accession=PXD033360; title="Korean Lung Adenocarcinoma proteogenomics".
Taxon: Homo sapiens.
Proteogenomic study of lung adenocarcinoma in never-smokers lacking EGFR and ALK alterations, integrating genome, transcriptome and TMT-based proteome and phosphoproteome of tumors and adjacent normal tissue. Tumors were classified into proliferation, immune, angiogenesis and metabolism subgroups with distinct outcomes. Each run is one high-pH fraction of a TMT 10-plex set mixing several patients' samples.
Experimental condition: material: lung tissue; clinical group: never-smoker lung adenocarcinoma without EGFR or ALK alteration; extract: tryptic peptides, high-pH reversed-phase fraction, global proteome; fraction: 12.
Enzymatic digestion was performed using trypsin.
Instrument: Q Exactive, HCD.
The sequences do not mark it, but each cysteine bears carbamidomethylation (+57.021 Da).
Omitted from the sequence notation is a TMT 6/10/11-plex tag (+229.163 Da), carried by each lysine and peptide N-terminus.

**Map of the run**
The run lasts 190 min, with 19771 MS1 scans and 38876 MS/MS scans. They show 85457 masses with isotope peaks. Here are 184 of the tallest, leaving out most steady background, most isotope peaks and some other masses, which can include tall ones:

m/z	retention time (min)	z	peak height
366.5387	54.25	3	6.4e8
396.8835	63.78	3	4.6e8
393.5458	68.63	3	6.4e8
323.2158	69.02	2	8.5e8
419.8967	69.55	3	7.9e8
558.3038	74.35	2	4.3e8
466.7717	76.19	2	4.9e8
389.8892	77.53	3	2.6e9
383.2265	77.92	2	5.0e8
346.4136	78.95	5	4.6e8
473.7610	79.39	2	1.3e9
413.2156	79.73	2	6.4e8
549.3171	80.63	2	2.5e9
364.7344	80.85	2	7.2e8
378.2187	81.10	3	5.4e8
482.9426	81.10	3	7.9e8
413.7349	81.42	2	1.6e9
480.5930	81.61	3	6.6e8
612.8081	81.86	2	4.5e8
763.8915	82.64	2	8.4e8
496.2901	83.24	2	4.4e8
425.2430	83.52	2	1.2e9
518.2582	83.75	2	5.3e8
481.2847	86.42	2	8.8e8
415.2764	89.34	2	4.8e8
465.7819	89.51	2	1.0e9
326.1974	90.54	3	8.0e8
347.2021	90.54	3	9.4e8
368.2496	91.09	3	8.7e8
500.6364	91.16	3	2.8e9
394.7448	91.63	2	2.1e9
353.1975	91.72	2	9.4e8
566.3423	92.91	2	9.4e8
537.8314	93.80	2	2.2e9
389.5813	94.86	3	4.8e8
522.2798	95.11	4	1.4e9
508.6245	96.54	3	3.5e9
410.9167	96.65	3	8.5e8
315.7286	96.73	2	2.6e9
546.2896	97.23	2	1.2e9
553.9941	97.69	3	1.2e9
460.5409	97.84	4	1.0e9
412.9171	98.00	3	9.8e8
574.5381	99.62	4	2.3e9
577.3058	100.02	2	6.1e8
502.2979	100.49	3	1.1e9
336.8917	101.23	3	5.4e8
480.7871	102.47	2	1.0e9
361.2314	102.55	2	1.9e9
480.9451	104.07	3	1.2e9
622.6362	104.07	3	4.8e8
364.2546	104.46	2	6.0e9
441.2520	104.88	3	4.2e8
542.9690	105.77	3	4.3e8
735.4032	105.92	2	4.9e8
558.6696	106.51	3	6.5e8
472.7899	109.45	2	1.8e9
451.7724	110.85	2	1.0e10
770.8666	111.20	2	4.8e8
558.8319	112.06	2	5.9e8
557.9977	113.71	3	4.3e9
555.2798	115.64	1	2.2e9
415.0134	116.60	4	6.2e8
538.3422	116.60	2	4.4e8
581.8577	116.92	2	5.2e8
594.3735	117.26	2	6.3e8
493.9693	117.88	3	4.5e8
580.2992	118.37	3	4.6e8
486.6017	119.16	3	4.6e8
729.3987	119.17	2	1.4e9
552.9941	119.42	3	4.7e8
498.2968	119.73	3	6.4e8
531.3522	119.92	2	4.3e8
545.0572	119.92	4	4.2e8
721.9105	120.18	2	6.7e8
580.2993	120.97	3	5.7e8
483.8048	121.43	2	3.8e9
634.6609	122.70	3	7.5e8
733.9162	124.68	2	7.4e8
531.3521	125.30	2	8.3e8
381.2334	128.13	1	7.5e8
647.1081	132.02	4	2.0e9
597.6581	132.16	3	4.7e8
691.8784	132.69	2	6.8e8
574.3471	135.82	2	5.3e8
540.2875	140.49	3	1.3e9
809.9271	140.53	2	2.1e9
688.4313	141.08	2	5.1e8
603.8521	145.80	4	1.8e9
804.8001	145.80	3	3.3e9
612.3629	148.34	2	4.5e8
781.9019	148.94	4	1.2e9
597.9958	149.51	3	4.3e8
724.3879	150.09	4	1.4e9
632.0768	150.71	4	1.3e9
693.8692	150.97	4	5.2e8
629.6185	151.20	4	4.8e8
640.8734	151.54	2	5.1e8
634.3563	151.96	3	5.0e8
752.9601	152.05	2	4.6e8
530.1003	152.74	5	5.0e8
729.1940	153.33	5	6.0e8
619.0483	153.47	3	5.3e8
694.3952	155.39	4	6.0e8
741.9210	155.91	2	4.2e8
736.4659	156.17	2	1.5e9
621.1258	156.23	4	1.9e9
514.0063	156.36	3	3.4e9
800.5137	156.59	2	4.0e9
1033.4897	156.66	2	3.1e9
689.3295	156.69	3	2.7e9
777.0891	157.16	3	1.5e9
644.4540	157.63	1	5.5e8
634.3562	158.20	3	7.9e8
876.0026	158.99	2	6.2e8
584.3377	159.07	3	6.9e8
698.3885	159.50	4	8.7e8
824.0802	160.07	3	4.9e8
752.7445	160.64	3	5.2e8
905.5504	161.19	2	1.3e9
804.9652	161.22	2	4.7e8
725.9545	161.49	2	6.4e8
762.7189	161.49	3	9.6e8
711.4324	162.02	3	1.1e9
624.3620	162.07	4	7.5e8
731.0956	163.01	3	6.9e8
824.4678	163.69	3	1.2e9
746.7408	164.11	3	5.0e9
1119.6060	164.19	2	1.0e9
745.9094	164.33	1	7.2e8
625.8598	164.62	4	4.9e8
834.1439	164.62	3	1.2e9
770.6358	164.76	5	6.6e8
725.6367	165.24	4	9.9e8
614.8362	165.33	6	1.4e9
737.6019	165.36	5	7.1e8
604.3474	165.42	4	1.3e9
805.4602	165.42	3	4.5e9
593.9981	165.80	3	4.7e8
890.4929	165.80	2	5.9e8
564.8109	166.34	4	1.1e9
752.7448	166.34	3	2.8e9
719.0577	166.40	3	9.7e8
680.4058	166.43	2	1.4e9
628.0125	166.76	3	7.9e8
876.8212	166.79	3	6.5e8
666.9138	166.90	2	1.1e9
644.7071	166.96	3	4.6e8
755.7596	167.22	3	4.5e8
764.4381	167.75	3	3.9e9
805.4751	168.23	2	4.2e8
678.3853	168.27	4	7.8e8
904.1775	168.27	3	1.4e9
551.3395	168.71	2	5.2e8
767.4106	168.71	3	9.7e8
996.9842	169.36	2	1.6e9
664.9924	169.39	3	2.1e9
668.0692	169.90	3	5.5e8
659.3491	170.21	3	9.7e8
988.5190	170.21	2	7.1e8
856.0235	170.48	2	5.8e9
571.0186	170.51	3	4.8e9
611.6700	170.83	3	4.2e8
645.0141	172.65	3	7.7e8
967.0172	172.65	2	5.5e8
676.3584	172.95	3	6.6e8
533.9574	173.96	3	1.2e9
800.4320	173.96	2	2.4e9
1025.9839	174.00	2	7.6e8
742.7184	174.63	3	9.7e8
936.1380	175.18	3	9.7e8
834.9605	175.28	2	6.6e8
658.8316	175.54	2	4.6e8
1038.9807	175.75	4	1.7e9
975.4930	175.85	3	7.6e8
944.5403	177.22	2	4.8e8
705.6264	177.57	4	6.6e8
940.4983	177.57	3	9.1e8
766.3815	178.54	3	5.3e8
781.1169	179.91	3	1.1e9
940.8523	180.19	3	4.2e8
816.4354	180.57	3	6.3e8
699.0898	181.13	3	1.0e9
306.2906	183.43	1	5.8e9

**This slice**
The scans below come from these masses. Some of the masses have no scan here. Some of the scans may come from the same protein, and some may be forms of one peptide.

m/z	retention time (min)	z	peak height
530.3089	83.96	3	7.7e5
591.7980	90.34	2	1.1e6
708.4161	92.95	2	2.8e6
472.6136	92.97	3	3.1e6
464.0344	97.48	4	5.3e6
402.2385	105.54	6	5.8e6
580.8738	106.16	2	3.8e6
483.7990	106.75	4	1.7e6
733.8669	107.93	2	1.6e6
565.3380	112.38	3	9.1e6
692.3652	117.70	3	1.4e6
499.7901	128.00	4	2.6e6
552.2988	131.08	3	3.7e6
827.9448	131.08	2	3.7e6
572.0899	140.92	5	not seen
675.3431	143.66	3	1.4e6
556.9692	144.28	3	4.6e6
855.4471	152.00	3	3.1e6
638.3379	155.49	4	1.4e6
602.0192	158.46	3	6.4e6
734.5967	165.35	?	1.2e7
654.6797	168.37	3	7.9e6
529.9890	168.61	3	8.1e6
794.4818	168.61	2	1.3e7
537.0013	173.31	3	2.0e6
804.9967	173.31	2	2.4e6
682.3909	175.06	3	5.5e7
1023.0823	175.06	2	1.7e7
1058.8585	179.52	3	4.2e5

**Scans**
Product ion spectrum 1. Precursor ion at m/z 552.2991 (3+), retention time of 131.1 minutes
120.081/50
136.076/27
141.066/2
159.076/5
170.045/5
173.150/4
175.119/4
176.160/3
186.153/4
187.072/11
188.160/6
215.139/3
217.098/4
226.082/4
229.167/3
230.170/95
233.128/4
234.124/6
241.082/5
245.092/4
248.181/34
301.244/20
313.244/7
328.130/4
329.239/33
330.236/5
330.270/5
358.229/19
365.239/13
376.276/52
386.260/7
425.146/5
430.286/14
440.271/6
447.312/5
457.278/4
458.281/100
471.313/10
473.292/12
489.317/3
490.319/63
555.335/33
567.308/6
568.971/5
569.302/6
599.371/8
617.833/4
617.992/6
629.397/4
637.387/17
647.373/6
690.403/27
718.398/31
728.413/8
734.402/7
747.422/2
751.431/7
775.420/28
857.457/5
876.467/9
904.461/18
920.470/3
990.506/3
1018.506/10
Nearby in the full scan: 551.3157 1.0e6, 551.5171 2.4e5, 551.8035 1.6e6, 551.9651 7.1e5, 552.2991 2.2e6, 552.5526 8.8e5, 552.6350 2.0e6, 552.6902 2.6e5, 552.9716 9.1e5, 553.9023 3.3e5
Suggested sequence: VEPYGENFNK (very high)
From: Apolipoprotein A-IV (APOA4, P06727)
Assignments:
mz,ion
120.081,imm. F
136.076,imm. Y
159.076,int(GE-CO)
187.072,int(GE)
230.170,whole tag
301.244,a1
329.239,b1
376.276,y1
430.286,a2
440.271,b2-H2O
458.281,b2
473.292,y2-NH3
490.319,y2
555.335,b3
637.387,y3
690.403,a4
718.398,b4
734.402,y4-NH3
747.422,a5
751.431,y4
775.420,b5
876.467,a6
904.461,b6
920.470,y6-NH3
990.506,a7
1018.506,b7

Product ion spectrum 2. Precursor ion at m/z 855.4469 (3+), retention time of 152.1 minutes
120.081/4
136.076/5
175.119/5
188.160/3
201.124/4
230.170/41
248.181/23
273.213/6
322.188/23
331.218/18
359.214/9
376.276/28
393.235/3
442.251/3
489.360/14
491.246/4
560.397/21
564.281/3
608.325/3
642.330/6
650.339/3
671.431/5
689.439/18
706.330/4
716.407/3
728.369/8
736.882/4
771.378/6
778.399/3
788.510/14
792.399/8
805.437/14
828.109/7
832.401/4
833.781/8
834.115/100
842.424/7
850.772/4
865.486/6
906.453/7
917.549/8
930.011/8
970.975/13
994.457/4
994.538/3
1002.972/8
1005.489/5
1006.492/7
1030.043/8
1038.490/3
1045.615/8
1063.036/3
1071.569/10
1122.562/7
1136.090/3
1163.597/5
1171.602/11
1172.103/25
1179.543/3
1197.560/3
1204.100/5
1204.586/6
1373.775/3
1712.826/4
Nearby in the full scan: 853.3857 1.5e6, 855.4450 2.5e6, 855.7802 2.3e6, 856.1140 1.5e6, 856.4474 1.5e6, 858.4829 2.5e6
Suggested sequence: EM[+15.9949]AEERAESLQQEVEALK (very high)
From: Dynactin subunit 1 (DCTN1, Q14203)
Assignments:
mz,ion
230.170,whole tag
331.218,a1
359.214,b1
376.276,y1
442.251,b2-CH4SO
489.360,y2
560.397,y3
642.330,b4-CH4SO
671.431,y4-H2O
689.439,y4
706.330,b4
788.510,y5
834.115,prec-CH4SO 3+
865.486,y13 2+
917.549,y6
930.011,y14 2+
994.457,b15-NH3 2+
994.538,y15 2+
1002.972,b15 2+
1030.043,y16 2+
1038.490,b16 2+
1045.615,y7
1373.775,y10
1712.826,b13-CH4SO

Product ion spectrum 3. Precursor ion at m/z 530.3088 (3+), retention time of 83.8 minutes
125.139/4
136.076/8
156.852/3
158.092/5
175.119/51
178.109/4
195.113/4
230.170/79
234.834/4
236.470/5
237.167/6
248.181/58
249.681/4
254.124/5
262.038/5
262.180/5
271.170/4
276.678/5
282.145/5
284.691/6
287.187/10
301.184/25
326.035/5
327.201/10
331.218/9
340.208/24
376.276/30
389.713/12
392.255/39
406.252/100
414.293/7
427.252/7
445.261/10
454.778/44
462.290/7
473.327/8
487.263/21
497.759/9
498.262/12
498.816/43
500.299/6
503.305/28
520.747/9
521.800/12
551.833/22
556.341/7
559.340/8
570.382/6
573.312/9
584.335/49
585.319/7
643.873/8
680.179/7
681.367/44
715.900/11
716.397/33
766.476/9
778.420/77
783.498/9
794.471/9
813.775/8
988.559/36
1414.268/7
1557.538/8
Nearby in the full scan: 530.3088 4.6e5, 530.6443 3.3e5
Suggested sequence: TNRPLPPPPSQR (very high)
From: Rho GTPase-activating protein 32 (ARHGAP32, A7KAX9)
Assignments:
mz,ion
158.092,y1-NH3
175.119,y1
195.113,int(PP)
230.170,whole tag
282.145,int(PPS)
301.184,b3 2+
331.218,b1
389.713,y7 2+
406.252,b5 2+
427.252,b2-H2O
445.261,b2
454.778,b6 2+
487.263,y4
503.305,b7 2+
551.833,b8 2+
584.335,b3-NH3
643.873,b10 2+
681.367,y6
778.420,y7
794.471,b5-NH3
988.559,y9

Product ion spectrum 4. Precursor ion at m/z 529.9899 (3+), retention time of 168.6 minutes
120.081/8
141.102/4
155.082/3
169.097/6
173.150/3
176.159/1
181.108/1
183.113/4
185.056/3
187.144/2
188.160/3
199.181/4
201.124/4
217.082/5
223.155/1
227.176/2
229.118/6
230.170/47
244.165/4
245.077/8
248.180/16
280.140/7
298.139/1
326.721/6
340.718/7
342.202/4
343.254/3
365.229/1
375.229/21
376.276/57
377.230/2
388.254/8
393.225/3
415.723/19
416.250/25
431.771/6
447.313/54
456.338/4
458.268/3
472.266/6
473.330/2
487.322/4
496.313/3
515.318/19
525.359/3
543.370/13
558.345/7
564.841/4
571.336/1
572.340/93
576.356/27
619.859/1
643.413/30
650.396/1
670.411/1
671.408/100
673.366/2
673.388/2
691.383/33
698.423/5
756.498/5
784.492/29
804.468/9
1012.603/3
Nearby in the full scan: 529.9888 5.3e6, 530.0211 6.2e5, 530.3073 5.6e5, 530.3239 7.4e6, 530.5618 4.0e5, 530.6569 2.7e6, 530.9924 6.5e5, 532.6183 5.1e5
Suggested sequence: WVGVILDEAK (very high)
From: Dynactin subunit 1 (DCTN1, Q14203)
Assignments:
mz,ion
199.181,int(IL-CO)
201.124,int(LD-CO)
217.082,int(DE-CO)
227.176,int(IL)
229.118,int(LD)
230.170,whole tag
245.077,int(DE)
342.202,int(ILD)
376.276,y1
388.254,a1
416.250,b1
447.313,y2
487.322,a2
515.318,b2
558.345,y3-H2O
572.340,b3
576.356,y3
643.413,a4
671.408,b4
673.366,y4-H2O
691.383,y4
756.498,a5
784.492,b5
804.468,y5
1012.603,b7

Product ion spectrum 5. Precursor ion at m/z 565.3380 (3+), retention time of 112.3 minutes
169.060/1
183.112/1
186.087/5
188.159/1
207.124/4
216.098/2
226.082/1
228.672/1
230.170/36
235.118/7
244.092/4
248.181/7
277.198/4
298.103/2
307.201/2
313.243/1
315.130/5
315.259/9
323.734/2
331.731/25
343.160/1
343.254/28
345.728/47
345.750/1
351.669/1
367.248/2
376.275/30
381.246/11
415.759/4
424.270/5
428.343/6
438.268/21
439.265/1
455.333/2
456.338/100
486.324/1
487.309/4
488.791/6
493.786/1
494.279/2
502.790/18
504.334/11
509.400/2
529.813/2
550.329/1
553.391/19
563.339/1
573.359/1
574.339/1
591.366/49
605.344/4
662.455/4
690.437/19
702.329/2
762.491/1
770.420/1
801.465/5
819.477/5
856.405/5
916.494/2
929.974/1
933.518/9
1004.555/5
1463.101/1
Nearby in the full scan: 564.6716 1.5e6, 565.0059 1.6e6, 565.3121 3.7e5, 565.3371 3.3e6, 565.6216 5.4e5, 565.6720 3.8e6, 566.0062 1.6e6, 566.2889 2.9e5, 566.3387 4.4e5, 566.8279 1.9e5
Suggested sequence: LLPHANEVSQK (very high)
From: Apolipoprotein A-IV (APOA4, P06727)
Assignments:
mz,ion
186.087,int(AN)
207.124,int(PH-CO)
216.098,int(SQ)
226.082,int(NE-H2O)
230.170,whole tag
235.118,int(PH)
244.092,int(NE)
315.130,int(ANE)
315.259,a1
343.160,int(NEV)
343.254,b1
345.728,b4 2+
376.275,y1
381.246,b5 2+
428.343,a2
438.268,b6 2+
456.338,b2
486.324,y2-H2O
487.309,y2-NH3
493.786,b7-H2O 2+
494.279,b7-NH3 2+
502.790,b7 2+
504.334,y2
553.391,b3
573.359,y3-H2O
574.339,y3-NH3
591.366,y3
801.465,y5-H2O
819.477,y5
916.494,y6-NH3
933.518,y6

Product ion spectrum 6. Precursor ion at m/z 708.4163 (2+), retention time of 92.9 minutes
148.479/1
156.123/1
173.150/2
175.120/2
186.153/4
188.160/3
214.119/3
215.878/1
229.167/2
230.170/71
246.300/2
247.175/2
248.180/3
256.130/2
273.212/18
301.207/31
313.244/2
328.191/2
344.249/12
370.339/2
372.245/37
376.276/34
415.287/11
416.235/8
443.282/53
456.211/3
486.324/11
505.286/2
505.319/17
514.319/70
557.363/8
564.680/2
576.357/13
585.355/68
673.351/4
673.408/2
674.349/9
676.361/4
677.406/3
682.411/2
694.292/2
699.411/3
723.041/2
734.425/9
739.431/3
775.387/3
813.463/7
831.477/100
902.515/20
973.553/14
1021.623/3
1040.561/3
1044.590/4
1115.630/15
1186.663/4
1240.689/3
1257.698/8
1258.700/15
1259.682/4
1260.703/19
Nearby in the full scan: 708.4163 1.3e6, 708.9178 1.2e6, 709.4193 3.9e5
Suggested sequence: AAAAAPGTAEK (very high)
From: Serpin H1 (SERPINH1, P50454)
Assignments:
mz,ion
214.119,int(AAA)
230.170,whole tag
256.130,int(PGT)
273.212,a1
301.207,b1
344.249,a2
372.245,b2
376.276,y1
415.287,a3
443.282,b3
456.211,int(PGTAE)
486.324,a4
505.319,y2
514.319,b4
557.363,a5
576.357,y3
585.355,b5
677.406,y4
682.411,b6
699.411,prec-H2O 2+
734.425,y5
739.431,b7
813.463,y6-H2O
831.477,y6
902.515,y7
973.553,y8
1040.561,b10
1044.590,y9
1115.630,y10

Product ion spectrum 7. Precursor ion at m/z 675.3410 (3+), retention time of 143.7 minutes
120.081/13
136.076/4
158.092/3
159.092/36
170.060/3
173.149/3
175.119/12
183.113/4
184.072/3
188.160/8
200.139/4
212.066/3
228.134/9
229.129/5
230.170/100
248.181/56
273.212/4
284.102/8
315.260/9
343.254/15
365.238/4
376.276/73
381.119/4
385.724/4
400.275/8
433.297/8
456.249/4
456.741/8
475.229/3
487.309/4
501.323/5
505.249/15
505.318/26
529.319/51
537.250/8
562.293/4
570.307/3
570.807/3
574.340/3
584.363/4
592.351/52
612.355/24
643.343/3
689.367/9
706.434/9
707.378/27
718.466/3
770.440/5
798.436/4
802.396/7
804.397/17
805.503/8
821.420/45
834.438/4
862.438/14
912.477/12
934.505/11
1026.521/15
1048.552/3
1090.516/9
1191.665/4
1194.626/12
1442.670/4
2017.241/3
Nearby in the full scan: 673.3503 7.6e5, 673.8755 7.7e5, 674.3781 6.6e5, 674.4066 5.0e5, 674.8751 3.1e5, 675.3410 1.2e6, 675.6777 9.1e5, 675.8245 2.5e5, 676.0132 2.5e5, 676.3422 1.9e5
Suggested sequence: LGEM[+15.9949]WNNLNDSEK (very high)
From: High mobility group protein B3 (HMGB3, O15347)
Assignments:
mz,ion
159.092,imm. W
200.139,int(NL-CO)
228.134,int(NL)
230.170,whole tag
315.260,a1
343.254,b1
376.276,y1
400.275,b2
487.309,y2-H2O
501.323,a3
505.318,y2
529.319,b3
574.340,y3-H2O
592.351,y3
612.355,b4-CH4SO
689.367,y4-H2O
707.378,y4
798.436,b5-CH4SO
804.397,y5-NH3
821.420,y5
834.438,a5
862.438,b5
912.477,b6-CH4SO
934.505,y6
1026.521,b7-CH4SO
1048.552,y7
1090.516,b7

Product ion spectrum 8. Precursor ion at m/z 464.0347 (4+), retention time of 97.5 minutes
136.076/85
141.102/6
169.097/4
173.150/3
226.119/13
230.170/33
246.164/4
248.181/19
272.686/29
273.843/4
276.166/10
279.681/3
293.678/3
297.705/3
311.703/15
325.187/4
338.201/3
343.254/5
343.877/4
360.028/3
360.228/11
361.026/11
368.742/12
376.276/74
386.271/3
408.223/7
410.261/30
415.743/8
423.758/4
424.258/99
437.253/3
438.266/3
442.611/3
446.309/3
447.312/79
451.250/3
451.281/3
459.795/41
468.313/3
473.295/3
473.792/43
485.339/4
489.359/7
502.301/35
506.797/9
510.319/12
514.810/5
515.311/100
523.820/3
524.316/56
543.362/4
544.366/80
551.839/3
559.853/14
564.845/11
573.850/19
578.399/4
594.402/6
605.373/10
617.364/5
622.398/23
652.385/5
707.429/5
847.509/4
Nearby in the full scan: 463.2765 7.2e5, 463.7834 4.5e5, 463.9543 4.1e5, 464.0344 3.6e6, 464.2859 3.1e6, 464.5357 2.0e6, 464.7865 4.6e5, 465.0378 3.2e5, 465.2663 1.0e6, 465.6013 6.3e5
Suggested sequence: RVHPQVTVYPAK (very high)
From: HLA class II histocompatibility antigen, DR beta 3 chain (HLA-DRB3, P79483)
Assignments:
mz,ion
136.076,imm. Y
141.102,int(PA-CO)
169.097,int(PA)
226.119,int(PQ)
230.170,whole tag
272.686,y3 2+
311.703,b3 2+
325.187,int(PQV)
360.228,b4 2+
376.276,y1
386.271,b1
415.743,b5-NH3 2+
424.258,b5 2+
437.253,b9 3+
447.312,y2
468.313,b2-NH3
473.792,b6 2+
485.339,b2
515.311,b7-H2O 2+
524.316,b7 2+
544.366,y3
564.845,b8-H2O 2+
573.850,b8 2+
594.402,a3
605.373,b3-NH3
622.398,b3
707.429,y4
847.509,b5

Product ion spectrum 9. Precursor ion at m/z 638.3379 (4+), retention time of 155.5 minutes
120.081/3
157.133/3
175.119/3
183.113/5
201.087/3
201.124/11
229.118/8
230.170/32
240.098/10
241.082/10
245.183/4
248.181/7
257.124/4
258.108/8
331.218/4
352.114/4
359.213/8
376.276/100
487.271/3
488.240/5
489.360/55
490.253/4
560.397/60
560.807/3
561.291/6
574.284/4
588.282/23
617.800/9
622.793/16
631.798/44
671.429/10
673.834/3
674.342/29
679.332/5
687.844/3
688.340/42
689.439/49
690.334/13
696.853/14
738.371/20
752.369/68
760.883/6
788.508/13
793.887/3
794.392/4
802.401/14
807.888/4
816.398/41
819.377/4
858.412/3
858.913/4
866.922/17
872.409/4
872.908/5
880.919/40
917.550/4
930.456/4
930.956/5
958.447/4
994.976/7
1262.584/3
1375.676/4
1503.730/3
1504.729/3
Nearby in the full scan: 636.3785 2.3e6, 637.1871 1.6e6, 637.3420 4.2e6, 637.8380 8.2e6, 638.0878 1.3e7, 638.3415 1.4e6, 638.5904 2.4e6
Suggested sequence: EMAEERAESLQQEVEALK via the M+2 peak (very high)
From: Dynactin subunit 1 (DCTN1, Q14203)
Assignments:
mz,ion
183.113,int(SL-H2O)
201.087,int(AE)
201.124,int(SL)
229.118,int(EV)
230.170,whole tag
240.098,int(QE-H2O)
245.183,y2 2+
257.124,int(QQ)
258.108,int(QE)
331.218,a1
359.213,b1
376.276,y1
488.240,b6 2+
489.360,y2
490.253,b2
560.397,y3
561.291,b3
588.282,b8 2+
622.793,b9-H2O 2+
631.798,b9 2+
671.429,y4-H2O
679.332,b10-H2O 2+
688.340,b10 2+
689.439,y4
690.334,b4
752.369,b11 2+
788.508,y5
807.888,b12-NH3 2+
816.398,b12 2+
819.377,b5
872.409,b13-NH3 2+
872.908,b13-NH3 2+ iso1
880.919,b13 2+
917.550,y6
930.456,b14 2+
930.956,b14 2+ iso1
958.447,b6-NH3
994.976,b15 2+
1262.584,b9
1375.676,b10
1503.730,b11
1504.729,b11 iso1

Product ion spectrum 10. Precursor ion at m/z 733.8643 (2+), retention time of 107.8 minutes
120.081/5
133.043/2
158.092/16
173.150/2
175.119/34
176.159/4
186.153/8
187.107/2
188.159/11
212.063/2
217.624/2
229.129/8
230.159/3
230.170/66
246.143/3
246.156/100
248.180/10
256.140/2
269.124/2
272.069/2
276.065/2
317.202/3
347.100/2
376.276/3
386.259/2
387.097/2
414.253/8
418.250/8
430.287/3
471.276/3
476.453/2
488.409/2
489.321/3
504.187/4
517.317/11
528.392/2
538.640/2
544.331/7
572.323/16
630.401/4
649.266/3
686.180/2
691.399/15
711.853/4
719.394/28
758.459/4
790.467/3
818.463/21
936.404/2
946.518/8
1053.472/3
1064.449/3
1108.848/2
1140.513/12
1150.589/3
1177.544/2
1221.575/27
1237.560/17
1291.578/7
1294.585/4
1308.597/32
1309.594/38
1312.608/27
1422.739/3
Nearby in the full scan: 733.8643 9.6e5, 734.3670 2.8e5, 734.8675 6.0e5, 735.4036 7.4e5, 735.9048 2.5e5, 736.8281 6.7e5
Suggested sequence: PSGTFVQCDAR (very high)
From: Proteasome subunit alpha type-5 (PSMA5, P28066)
Assignments:
mz,ion
120.081,imm. F
133.043,imm. C(cam)
158.092,y1-NH3
175.119,y1
229.129,y2-NH3
230.170,whole tag
246.156,y2
276.065,int(CD)
347.100,int(CDA)
386.259,a2
414.253,b2
471.276,b3
504.187,y4-NH3
544.331,a4
572.323,b4
649.266,y5
691.399,a5
719.394,b5
790.467,a6
818.463,b6
946.518,b7
1053.472,y9
1140.513,y10
1221.575,b9

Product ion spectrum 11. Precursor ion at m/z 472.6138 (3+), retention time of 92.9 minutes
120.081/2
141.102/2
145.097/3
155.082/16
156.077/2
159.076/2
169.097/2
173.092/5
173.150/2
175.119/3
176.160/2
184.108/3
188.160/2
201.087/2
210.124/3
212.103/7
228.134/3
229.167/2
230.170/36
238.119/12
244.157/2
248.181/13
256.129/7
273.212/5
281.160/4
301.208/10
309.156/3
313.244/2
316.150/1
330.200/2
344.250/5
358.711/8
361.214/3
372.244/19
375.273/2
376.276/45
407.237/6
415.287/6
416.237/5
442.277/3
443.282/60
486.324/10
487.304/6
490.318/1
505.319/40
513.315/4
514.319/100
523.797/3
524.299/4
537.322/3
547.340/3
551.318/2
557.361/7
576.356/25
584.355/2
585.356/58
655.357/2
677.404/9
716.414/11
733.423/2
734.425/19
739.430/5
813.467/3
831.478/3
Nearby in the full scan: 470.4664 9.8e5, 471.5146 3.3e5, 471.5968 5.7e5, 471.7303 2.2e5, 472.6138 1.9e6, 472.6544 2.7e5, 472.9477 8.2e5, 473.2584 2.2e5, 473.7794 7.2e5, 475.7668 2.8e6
The same neutral mass as scan 6, at another charge and at about the same time. The peaks in common include scan 6's b5, b7, y1, y2, y3, y4, y5 and y6.
Suggested sequence: AAAAAPGTAEK (very high)
From: Serpin H1 (SERPINH1, P50454)
Assignments:
mz,ion
141.102,int(AP-CO)
145.097,int(TA-CO)
155.082,int(PG)
159.076,int(GT)
169.097,int(AP)
173.092,int(TA)
201.087,int(AE)
230.170,whole tag
238.119,int(PGT-H2O)
244.157,y2-H2O 2+
256.129,int(PGT)
273.212,a1
301.208,b1
330.200,y4-H2O 2+
344.250,a2
358.711,y5-H2O 2+
372.244,b2
376.276,y1
407.237,y6-H2O 2+
415.287,a3
443.282,b3
486.324,a4
487.304,y2-H2O
505.319,y2
514.319,b4
557.361,a5
576.356,y3
585.356,b5
677.404,y4
716.414,y5-H2O
734.425,y5
739.430,b7
813.467,y6-H2O
831.478,y6

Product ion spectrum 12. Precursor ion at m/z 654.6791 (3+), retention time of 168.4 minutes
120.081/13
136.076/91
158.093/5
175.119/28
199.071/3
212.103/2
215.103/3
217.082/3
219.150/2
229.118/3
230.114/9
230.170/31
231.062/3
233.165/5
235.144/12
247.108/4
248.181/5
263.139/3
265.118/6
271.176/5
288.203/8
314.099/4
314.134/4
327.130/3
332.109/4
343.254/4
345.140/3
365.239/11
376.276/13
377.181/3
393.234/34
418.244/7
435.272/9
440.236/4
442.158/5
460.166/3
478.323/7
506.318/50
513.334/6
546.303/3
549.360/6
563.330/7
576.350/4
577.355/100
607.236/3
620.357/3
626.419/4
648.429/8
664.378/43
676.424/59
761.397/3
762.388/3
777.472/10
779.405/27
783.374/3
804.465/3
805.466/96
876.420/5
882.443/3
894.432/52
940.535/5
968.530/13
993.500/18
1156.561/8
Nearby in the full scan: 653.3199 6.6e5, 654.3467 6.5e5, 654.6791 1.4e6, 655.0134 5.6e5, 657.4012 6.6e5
Suggested sequence: YIAVEYVDDTQFLR via the M+1 peak (very high)
From: HLA class I histocompatibility antigen, alpha chain F (HLA-F, P30511)
Assignments:
mz,ion
120.081,imm. F
136.076,imm. Y
158.093,y1-NH3
175.119,y1
199.071,int(DT-H2O)
212.103,int(TQ-H2O)
215.103,int(VD)
217.082,int(DT)
229.118,int(VE)
230.114,int(TQ)
230.170,whole tag
231.062,int(DD)
235.144,int(YV-CO)
263.139,int(YV)
271.176,y2-NH3
288.203,y2
314.099,int(DDT-H2O)
327.130,int(DTQ-H2O)
332.109,int(DDT)
345.140,int(DTQ)
365.239,a1
377.181,int(TQF)
393.234,b1
418.244,y3-NH3
435.272,y3
460.166,int(DDTQ)
478.323,a2
506.318,b2
546.303,y4-NH3
549.360,a3
563.330,y4
577.355,b3
648.429,a4
664.378,y5
676.424,b4
761.397,y6-H2O
777.472,a5
779.405,y6
805.466,b5
876.420,y7-H2O
894.432,y7
940.535,a6
968.530,b6
993.500,y8
1156.561,y9

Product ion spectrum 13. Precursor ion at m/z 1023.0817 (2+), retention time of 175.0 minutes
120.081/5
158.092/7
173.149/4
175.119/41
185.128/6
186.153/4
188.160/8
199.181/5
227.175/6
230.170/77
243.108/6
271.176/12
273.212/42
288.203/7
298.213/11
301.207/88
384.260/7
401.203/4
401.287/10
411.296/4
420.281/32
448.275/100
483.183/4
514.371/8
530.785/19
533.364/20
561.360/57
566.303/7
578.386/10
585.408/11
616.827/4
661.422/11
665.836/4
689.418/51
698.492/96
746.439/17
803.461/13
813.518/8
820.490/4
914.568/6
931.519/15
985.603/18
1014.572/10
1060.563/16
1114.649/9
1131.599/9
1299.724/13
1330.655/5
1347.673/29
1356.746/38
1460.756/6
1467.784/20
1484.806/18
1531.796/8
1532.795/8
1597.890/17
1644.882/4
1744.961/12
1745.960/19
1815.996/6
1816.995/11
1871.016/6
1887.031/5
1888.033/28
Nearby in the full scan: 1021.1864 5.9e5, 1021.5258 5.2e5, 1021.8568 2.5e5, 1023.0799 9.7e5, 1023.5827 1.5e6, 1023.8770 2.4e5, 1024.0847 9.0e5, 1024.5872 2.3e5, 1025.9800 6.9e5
Suggested sequence: AFLQGGQEATDIALLLR (very high)
From: Dynactin subunit 1 (DCTN1, Q14203)
Assignments:
mz,ion
120.081,imm. F
158.092,y1-NH3
175.119,y1
185.128,int(IA)
199.181,int(LL-CO)
227.175,int(LL)
230.170,whole tag
243.108,int(QGG)
271.176,y2-NH3
273.212,a1
288.203,y2
298.213,int(IAL)
301.207,b1
384.260,y3-NH3
401.203,int(ATDI)
401.287,y3
411.296,int(IALL)
420.281,a2
448.275,b2
514.371,y4
533.364,a3
561.360,b3
585.408,y5
661.422,a4
689.418,b4
698.492,y6
746.439,b5
803.461,b6
813.518,y7
914.568,y8
931.519,b7
985.603,y9
1014.572,prec-NH3 2+
1060.563,b8
1114.649,y10
1131.599,b9
1299.724,y12
1330.655,b11-NH3
1347.673,b11
1356.746,y13
1460.756,b12
1467.784,y14-NH3
1484.806,y14
1531.796,b13
1532.795,b13 iso1
1597.890,y15
1644.882,b14
1744.961,y16
1745.960,y16 iso1

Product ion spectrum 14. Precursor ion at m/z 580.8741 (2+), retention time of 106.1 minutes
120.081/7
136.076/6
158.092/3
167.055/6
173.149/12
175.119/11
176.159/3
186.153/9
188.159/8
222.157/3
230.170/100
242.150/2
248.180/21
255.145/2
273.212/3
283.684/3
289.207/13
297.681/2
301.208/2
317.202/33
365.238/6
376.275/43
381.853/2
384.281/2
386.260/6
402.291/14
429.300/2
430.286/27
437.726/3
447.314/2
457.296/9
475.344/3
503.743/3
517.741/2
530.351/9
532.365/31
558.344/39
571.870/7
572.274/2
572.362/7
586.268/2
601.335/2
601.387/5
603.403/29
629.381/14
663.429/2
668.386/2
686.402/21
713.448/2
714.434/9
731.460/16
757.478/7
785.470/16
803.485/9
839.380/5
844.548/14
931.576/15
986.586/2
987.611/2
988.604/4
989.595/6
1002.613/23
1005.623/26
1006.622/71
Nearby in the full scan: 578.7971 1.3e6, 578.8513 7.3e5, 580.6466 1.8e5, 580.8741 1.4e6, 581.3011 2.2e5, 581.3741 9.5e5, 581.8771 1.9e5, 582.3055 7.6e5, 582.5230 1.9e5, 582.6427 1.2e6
Suggested sequence: SLQAGVK (very high)
From: Cytochrome P450 4X1 (CYP4X1, Q8N118)
Assignments:
mz,ion
230.170,whole tag
242.150,int(LQ)
289.207,a1
317.202,b1
376.275,y1
402.291,a2
430.286,b2
475.344,y2
530.351,a3
532.365,y3
558.344,b3
571.870,prec-H2O 2+
572.362,prec-NH3 2+
601.387,a4
603.403,y4
629.381,b4
668.386,b5-H2O
686.402,b5
714.434,y5-NH3
731.460,y5
757.478,a6
785.470,b6
844.548,y6

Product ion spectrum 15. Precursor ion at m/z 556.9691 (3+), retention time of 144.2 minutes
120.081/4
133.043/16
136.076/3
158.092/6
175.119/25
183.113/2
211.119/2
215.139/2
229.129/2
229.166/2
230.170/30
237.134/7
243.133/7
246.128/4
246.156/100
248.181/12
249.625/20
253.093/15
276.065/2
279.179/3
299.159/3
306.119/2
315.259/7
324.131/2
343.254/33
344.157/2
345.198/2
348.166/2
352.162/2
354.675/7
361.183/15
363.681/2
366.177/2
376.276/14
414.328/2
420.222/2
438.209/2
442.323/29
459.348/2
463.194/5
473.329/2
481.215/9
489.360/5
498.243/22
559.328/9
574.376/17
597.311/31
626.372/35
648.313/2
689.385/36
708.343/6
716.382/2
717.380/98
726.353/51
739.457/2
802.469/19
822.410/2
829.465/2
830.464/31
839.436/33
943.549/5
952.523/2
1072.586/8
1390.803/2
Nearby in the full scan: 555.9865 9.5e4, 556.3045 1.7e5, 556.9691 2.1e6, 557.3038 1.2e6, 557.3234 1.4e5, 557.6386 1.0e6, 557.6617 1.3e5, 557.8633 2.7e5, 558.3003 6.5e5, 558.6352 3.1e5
Suggested sequence: LVDCIIEVHDAR (very high)
From: Mitochondrial ribosome-associated GTPase 1 (MTG1, Q9BT17)
Assignments:
mz,ion
133.043,imm. C(cam)
158.092,y1-NH3
175.119,y1
215.139,int(IE-CO)
229.129,y2-NH3
230.170,whole tag
237.134,int(VH)
243.133,int(IE)
246.156,y2
249.625,y4 2+
253.093,int(HD)
276.065,int(DC)
299.159,y5 2+
315.259,a1
324.131,int(HDA)
343.254,b1
344.157,y3-NH3
348.166,int(EVH-H2O)
352.162,int(VHD)
354.675,y6-H2O 2+
361.183,y3
363.681,y6 2+
366.177,int(EVH)
414.328,a2
420.222,y7 2+
442.323,b2
481.215,y4-NH3
498.243,y4
597.311,y5
689.385,a4
708.343,y6-H2O
717.380,b4
726.353,y6
802.469,a5
822.410,y7-NH3
830.464,b5
839.436,y7
943.549,b6
952.523,y8
1072.586,b7

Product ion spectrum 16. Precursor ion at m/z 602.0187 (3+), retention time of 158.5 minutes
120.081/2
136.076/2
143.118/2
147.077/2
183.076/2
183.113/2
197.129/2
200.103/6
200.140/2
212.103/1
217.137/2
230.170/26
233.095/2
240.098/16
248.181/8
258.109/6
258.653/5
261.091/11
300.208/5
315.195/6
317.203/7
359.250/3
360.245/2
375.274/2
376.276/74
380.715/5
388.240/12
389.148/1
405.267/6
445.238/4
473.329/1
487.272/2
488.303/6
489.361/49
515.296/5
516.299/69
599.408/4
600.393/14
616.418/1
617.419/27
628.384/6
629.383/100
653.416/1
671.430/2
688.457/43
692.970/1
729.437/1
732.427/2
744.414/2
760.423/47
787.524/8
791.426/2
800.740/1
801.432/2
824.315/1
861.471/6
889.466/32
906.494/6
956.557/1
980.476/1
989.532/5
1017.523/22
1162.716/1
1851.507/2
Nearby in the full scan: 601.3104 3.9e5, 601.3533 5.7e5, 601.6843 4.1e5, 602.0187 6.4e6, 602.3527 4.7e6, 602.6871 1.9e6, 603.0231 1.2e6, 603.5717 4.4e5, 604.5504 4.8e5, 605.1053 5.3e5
Suggested sequence: SAQLMEQVAQLK (very high)
From: Dynactin subunit 1 (DCTN1, Q14203)
Assignments:
mz,ion
200.103,int(AQ)
230.170,whole tag
233.095,int(ME-CO)
240.098,int(EQ-H2O)
258.109,int(EQ)
261.091,int(ME)
317.203,b1
359.250,y1-NH3
360.245,a2
376.276,y1
388.240,b2
389.148,int(MEQ)
488.303,a3
489.361,y2
516.299,b3
599.408,y3-H2O
600.393,y3-NH3
617.419,y3
629.383,b4
671.430,y4-NH3
688.457,y4
732.427,a5
760.423,b5
787.524,y5
861.471,a6
889.466,b6
989.532,a7
1017.523,b7

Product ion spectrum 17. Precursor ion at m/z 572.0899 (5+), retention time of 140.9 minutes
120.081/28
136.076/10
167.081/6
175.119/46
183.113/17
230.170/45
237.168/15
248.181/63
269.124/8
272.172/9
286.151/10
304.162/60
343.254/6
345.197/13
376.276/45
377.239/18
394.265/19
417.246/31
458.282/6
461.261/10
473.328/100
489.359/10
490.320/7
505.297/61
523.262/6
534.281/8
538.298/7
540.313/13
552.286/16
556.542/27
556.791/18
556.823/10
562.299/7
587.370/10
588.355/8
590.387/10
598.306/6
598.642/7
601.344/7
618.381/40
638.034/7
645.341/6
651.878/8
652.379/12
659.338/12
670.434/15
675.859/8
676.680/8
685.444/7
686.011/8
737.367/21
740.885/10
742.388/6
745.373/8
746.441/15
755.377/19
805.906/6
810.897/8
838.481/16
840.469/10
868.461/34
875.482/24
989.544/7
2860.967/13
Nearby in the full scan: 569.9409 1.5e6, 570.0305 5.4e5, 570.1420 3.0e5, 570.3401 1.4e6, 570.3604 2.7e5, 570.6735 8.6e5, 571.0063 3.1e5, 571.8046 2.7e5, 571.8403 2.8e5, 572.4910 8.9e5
Suggested sequence: not identified

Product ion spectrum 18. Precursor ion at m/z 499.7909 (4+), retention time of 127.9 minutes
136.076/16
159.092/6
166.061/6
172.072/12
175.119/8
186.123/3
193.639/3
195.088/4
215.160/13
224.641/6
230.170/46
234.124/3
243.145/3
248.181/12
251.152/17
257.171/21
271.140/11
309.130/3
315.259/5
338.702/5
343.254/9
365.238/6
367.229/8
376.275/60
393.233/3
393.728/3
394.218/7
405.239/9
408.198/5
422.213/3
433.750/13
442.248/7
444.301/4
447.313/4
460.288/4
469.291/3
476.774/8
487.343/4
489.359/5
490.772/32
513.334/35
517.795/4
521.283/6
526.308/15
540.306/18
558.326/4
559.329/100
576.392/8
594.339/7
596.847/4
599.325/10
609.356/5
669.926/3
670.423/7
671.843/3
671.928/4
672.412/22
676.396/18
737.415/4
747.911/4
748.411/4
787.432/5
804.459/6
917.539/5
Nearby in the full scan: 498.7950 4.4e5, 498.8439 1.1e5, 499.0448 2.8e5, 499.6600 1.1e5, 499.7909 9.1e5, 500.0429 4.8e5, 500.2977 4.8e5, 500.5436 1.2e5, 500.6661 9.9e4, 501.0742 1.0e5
Suggested sequence: LTDIHGNVLQYHK (very high)
From: 3'(2'),5'-bisphosphate nucleotidase 1 (BPNT1, O95861)
Assignments:
mz,ion
136.076,imm. Y
172.072,int(GN)
195.088,int(HG)
230.170,whole tag
251.152,int(IH)
257.171,y2 2+
271.140,int(GNV)
309.130,int(HGN)
315.259,a1
338.702,y3 2+
343.254,b1
376.275,y1
394.218,y4-NH3 2+
405.239,b5 2+
408.198,int(HGNV)
422.213,int(IHGN)
433.750,b6 2+
442.248,y9 3+
444.301,b2
490.772,b7 2+
513.334,y2
540.306,b8 2+
559.329,b3
594.339,y8 2+
596.847,b9 2+
672.412,b4
676.396,y3
787.432,y4-NH3
804.459,y4
917.539,y5

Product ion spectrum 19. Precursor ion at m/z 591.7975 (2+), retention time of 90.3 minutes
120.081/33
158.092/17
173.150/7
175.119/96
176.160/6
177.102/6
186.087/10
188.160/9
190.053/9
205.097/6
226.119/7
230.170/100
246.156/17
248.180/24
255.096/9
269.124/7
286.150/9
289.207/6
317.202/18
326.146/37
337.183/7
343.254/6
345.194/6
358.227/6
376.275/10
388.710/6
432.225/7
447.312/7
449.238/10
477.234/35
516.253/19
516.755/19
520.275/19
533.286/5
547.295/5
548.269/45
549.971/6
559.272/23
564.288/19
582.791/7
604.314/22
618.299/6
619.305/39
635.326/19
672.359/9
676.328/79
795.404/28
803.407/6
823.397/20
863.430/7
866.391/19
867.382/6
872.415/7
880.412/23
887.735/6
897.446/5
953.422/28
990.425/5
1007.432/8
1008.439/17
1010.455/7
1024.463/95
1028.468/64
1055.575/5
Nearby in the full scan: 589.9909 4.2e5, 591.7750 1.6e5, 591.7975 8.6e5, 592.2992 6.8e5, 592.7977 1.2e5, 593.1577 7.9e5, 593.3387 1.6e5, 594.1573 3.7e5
Suggested sequence: SCAAGFGQR (very high)
From: Dynactin subunit 1 (DCTN1, Q14203)
Assignments:
mz,ion
120.081,imm. F
158.092,y1-NH3
175.119,y1
177.102,int(GF-CO)
186.087,int(GQ)
205.097,int(GF)
230.170,whole tag
286.150,y2-NH3
289.207,a1
317.202,b1
449.238,a2
477.234,b2
520.275,a3
548.269,b3
564.288,y5
582.791,prec-H2O 2+
618.299,y6-NH3
619.305,b4
635.326,y6
676.328,b5
795.404,a6
823.397,b6
866.391,y8
880.412,b7

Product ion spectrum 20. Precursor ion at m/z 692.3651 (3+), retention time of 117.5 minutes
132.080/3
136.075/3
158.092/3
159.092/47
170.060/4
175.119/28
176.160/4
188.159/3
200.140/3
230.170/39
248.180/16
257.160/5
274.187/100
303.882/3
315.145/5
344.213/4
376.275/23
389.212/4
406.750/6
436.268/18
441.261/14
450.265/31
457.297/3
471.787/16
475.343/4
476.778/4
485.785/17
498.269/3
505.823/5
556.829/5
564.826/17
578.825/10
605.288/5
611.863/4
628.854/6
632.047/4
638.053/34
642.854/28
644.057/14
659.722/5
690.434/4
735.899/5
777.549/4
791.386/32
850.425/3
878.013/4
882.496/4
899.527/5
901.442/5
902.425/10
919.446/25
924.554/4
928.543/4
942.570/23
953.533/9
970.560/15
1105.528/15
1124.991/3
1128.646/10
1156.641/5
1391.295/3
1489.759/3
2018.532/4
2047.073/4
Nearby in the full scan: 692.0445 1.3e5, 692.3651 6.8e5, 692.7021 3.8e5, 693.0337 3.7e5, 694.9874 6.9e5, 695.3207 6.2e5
Suggested sequence: RGALQGSAWQVSSEDVR (very high)
From: Ribosomal biogenesis protein LAS1L (LAS1L, Q9Y4W2)
Assignments:
mz,ion
158.092,y1-NH3
159.092,imm. W
175.119,y1
230.170,whole tag
257.160,y2-NH3
274.187,y2
315.145,int(WQ)
389.212,y3
406.750,b6 2+
441.261,b7-H2O 2+
450.265,b7 2+
476.778,b8-H2O 2+
485.785,b8 2+
578.825,b9 2+
605.288,y5
642.854,b10 2+
735.899,b12 2+
791.386,y7
882.496,b7-NH3
899.527,b7
901.442,b15 2+
902.425,y8-NH3
919.446,y8
942.570,a8
953.533,b8-NH3
970.560,b8
1105.528,y9
1128.646,a9
1156.641,b9

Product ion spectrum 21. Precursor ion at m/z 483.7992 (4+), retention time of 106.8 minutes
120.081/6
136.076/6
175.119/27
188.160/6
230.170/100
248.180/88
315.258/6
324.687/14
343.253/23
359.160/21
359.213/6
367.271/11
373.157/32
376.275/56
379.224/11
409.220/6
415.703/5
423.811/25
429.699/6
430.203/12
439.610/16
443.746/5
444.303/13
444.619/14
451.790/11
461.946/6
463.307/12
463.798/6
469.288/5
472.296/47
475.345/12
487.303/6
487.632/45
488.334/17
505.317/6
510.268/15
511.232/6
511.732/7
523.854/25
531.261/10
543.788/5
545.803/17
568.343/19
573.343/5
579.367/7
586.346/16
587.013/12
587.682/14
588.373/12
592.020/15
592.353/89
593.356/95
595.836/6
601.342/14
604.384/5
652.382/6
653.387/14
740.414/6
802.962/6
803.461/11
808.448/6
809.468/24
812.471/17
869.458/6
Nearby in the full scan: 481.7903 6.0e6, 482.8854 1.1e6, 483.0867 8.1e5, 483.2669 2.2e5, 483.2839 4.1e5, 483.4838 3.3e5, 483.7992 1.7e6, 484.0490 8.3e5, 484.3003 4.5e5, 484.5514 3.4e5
Suggested sequence: LEEREAELKK (very high)
From: C-Jun-amino-terminal kinase-interacting protein 4 (SPAG9, O60271)
Assignments:
mz,ion
230.170,whole tag
315.258,a1
343.253,b1
367.271,y2 2+
376.275,y1
379.224,b4 2+
423.811,y3 2+
443.746,b5 2+
444.303,a2
444.619,y7 3+
472.296,b2
487.632,y8 3+
488.334,y4 2+
523.854,y5 2+
543.788,b7 2+
573.343,a3
579.367,y6-H2O 2+
588.373,y6 2+
601.342,b3
740.414,b4-NH3
869.458,b5-NH3

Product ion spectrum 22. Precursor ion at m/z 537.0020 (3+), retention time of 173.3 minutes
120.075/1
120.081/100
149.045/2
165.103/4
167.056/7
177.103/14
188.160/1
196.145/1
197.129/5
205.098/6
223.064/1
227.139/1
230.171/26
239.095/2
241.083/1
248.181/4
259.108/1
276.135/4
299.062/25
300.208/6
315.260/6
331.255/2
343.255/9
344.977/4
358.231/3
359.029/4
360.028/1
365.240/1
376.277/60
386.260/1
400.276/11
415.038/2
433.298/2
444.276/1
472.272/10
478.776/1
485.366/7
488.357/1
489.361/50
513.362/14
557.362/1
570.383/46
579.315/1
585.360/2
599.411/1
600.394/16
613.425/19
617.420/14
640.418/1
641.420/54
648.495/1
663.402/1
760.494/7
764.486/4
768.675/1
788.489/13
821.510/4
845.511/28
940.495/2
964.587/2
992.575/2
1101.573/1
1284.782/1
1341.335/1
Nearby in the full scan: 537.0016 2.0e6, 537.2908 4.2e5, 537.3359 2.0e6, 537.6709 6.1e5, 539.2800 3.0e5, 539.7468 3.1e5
Suggested sequence: LGLGAFGFQLK (very high)
From: 3'(2'),5'-bisphosphate nucleotidase 1 (BPNT1, O95861)
Assignments:
mz,ion
120.081,imm. F
177.103,int(FG-CO)
205.098,int(FG)
230.171,whole tag
276.135,int(FQ)
315.260,a1
343.255,b1
376.277,y1
400.276,b2
485.366,a3
489.361,y2
513.362,b3
570.383,b4
599.411,y3-H2O
600.394,y3-NH3
613.425,a5
617.420,y3
641.420,b5
760.494,a6
764.486,y4
788.489,b6
821.510,y5
845.511,b7
964.587,a8
992.575,b8

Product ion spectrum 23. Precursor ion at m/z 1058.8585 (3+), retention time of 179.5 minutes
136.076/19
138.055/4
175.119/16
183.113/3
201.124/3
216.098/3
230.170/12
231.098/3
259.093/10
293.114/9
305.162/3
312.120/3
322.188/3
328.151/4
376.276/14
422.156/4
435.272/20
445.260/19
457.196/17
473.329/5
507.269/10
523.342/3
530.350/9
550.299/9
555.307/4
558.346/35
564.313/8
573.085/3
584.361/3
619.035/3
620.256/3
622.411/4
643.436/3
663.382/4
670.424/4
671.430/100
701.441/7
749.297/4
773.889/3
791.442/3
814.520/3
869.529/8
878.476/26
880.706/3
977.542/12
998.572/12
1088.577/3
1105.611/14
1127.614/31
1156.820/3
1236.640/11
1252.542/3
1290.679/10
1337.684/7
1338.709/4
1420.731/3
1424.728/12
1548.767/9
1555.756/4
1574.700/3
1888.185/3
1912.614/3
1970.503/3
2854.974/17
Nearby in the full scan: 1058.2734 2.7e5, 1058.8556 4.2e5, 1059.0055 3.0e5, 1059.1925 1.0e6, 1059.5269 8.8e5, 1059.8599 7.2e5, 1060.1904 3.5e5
Suggested sequence: SQILPTEEYEEAMSTMQVSQLDLFR (very high)
From: Transmembrane prolyl 4-hydroxylase (P4HTM, Q9NXG6)
Assignments:
mz,ion
136.076,imm. Y
175.119,y1
216.098,int(SQ)
230.170,whole tag
231.098,int(TE)
259.093,int(EE)
293.114,int(EY)
305.162,y2-NH3
322.188,y2
328.151,int(PTE)
422.156,int(EEY)
435.272,y3
445.260,b2
457.196,int(PTEE)
530.350,a3
550.299,y4
558.346,b3
620.256,int(PTEEY)
643.436,a4
663.382,y5
671.430,b4
749.297,int(PTEEYE)
791.442,y6
869.529,b6
878.476,y7
977.542,y8
998.572,b7
1088.577,y9-NH3
1105.611,y9
1127.614,b8
1236.640,y10
1290.679,b9
1337.684,y11
1424.728,y12
1548.767,b11
1555.756,y13

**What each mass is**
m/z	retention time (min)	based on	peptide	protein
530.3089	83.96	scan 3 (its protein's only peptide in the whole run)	TNRPLPPPPSQR	ARHGAP32 (rests on one peptide)
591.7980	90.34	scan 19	SCAAGFGQR	DCTN1
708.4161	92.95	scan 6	AAAAAPGTAEK	SERPINH1
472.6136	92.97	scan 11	AAAAAPGTAEK	SERPINH1
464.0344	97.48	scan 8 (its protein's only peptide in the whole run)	RVHPQVTVYPAK	HLA-DRB3 (rests on one peptide)
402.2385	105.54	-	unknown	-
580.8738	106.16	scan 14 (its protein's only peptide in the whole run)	SLQAGVK	CYP4X1 (rests on one peptide)
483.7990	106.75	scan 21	LEEREAELKK	SPAG9
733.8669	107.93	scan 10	PSGTFVQCDAR	PSMA5
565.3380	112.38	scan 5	LLPHANEVSQK	APOA4
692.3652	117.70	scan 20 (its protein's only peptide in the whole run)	RGALQGSAWQVSSEDVR	LAS1L (rests on one peptide)
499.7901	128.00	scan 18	LTDIHGNVLQYHK	BPNT1
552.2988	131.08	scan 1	VEPYGENFNK	APOA4
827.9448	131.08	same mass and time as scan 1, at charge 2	VEPYGENFNK	APOA4
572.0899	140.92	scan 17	unknown	-
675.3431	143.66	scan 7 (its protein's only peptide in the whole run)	LGEM[+15.9949]WNNLNDSEK	HMGB3 (rests on one peptide)
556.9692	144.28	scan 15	LVDCIIEVHDAR	MTG1
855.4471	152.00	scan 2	EM[+15.9949]AEERAESLQQEVEALK	DCTN1
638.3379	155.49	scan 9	EMAEERAESLQQEVEALK via the M+2 peak	DCTN1
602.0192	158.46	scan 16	SAQLMEQVAQLK	DCTN1
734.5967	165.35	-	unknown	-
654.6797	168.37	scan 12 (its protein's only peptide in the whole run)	YIAVEYVDDTQFLR via the M+1 peak	HLA-F (rests on one peptide)
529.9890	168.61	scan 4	WVGVILDEAK	DCTN1
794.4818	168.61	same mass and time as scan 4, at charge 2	WVGVILDEAK	DCTN1
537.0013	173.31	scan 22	LGLGAFGFQLK	BPNT1
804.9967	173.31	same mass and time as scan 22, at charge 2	LGLGAFGFQLK	BPNT1
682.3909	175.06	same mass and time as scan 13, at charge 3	AFLQGGQEATDIALLLR	DCTN1
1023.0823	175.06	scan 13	AFLQGGQEATDIALLLR	DCTN1
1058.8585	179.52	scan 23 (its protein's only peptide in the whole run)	SQILPTEEYEEAMSTMQVSQLDLFR	P4HTM (rests on one peptide)

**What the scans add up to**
- Scans 1 and 5: 2 peptides of Apolipoprotein A-IV (APOA4, P06727). These scans cover residues 113-123 and 307-316 of its 396 residues.
- Scans 2, 4, 9, 13, 16 and 19: 5 peptides of Dynactin subunit 1 (DCTN1, Q14203). These scans cover residues 57-66, 312-329, 769-785, 1182-1193 and 1251-1259 of its 1278 residues.
- Scans 18 and 22: 2 peptides of 3'(2'),5'-bisphosphate nucleotidase 1 (BPNT1, O95861). These scans cover residues 173-183 and 262-274 of its 308 residues.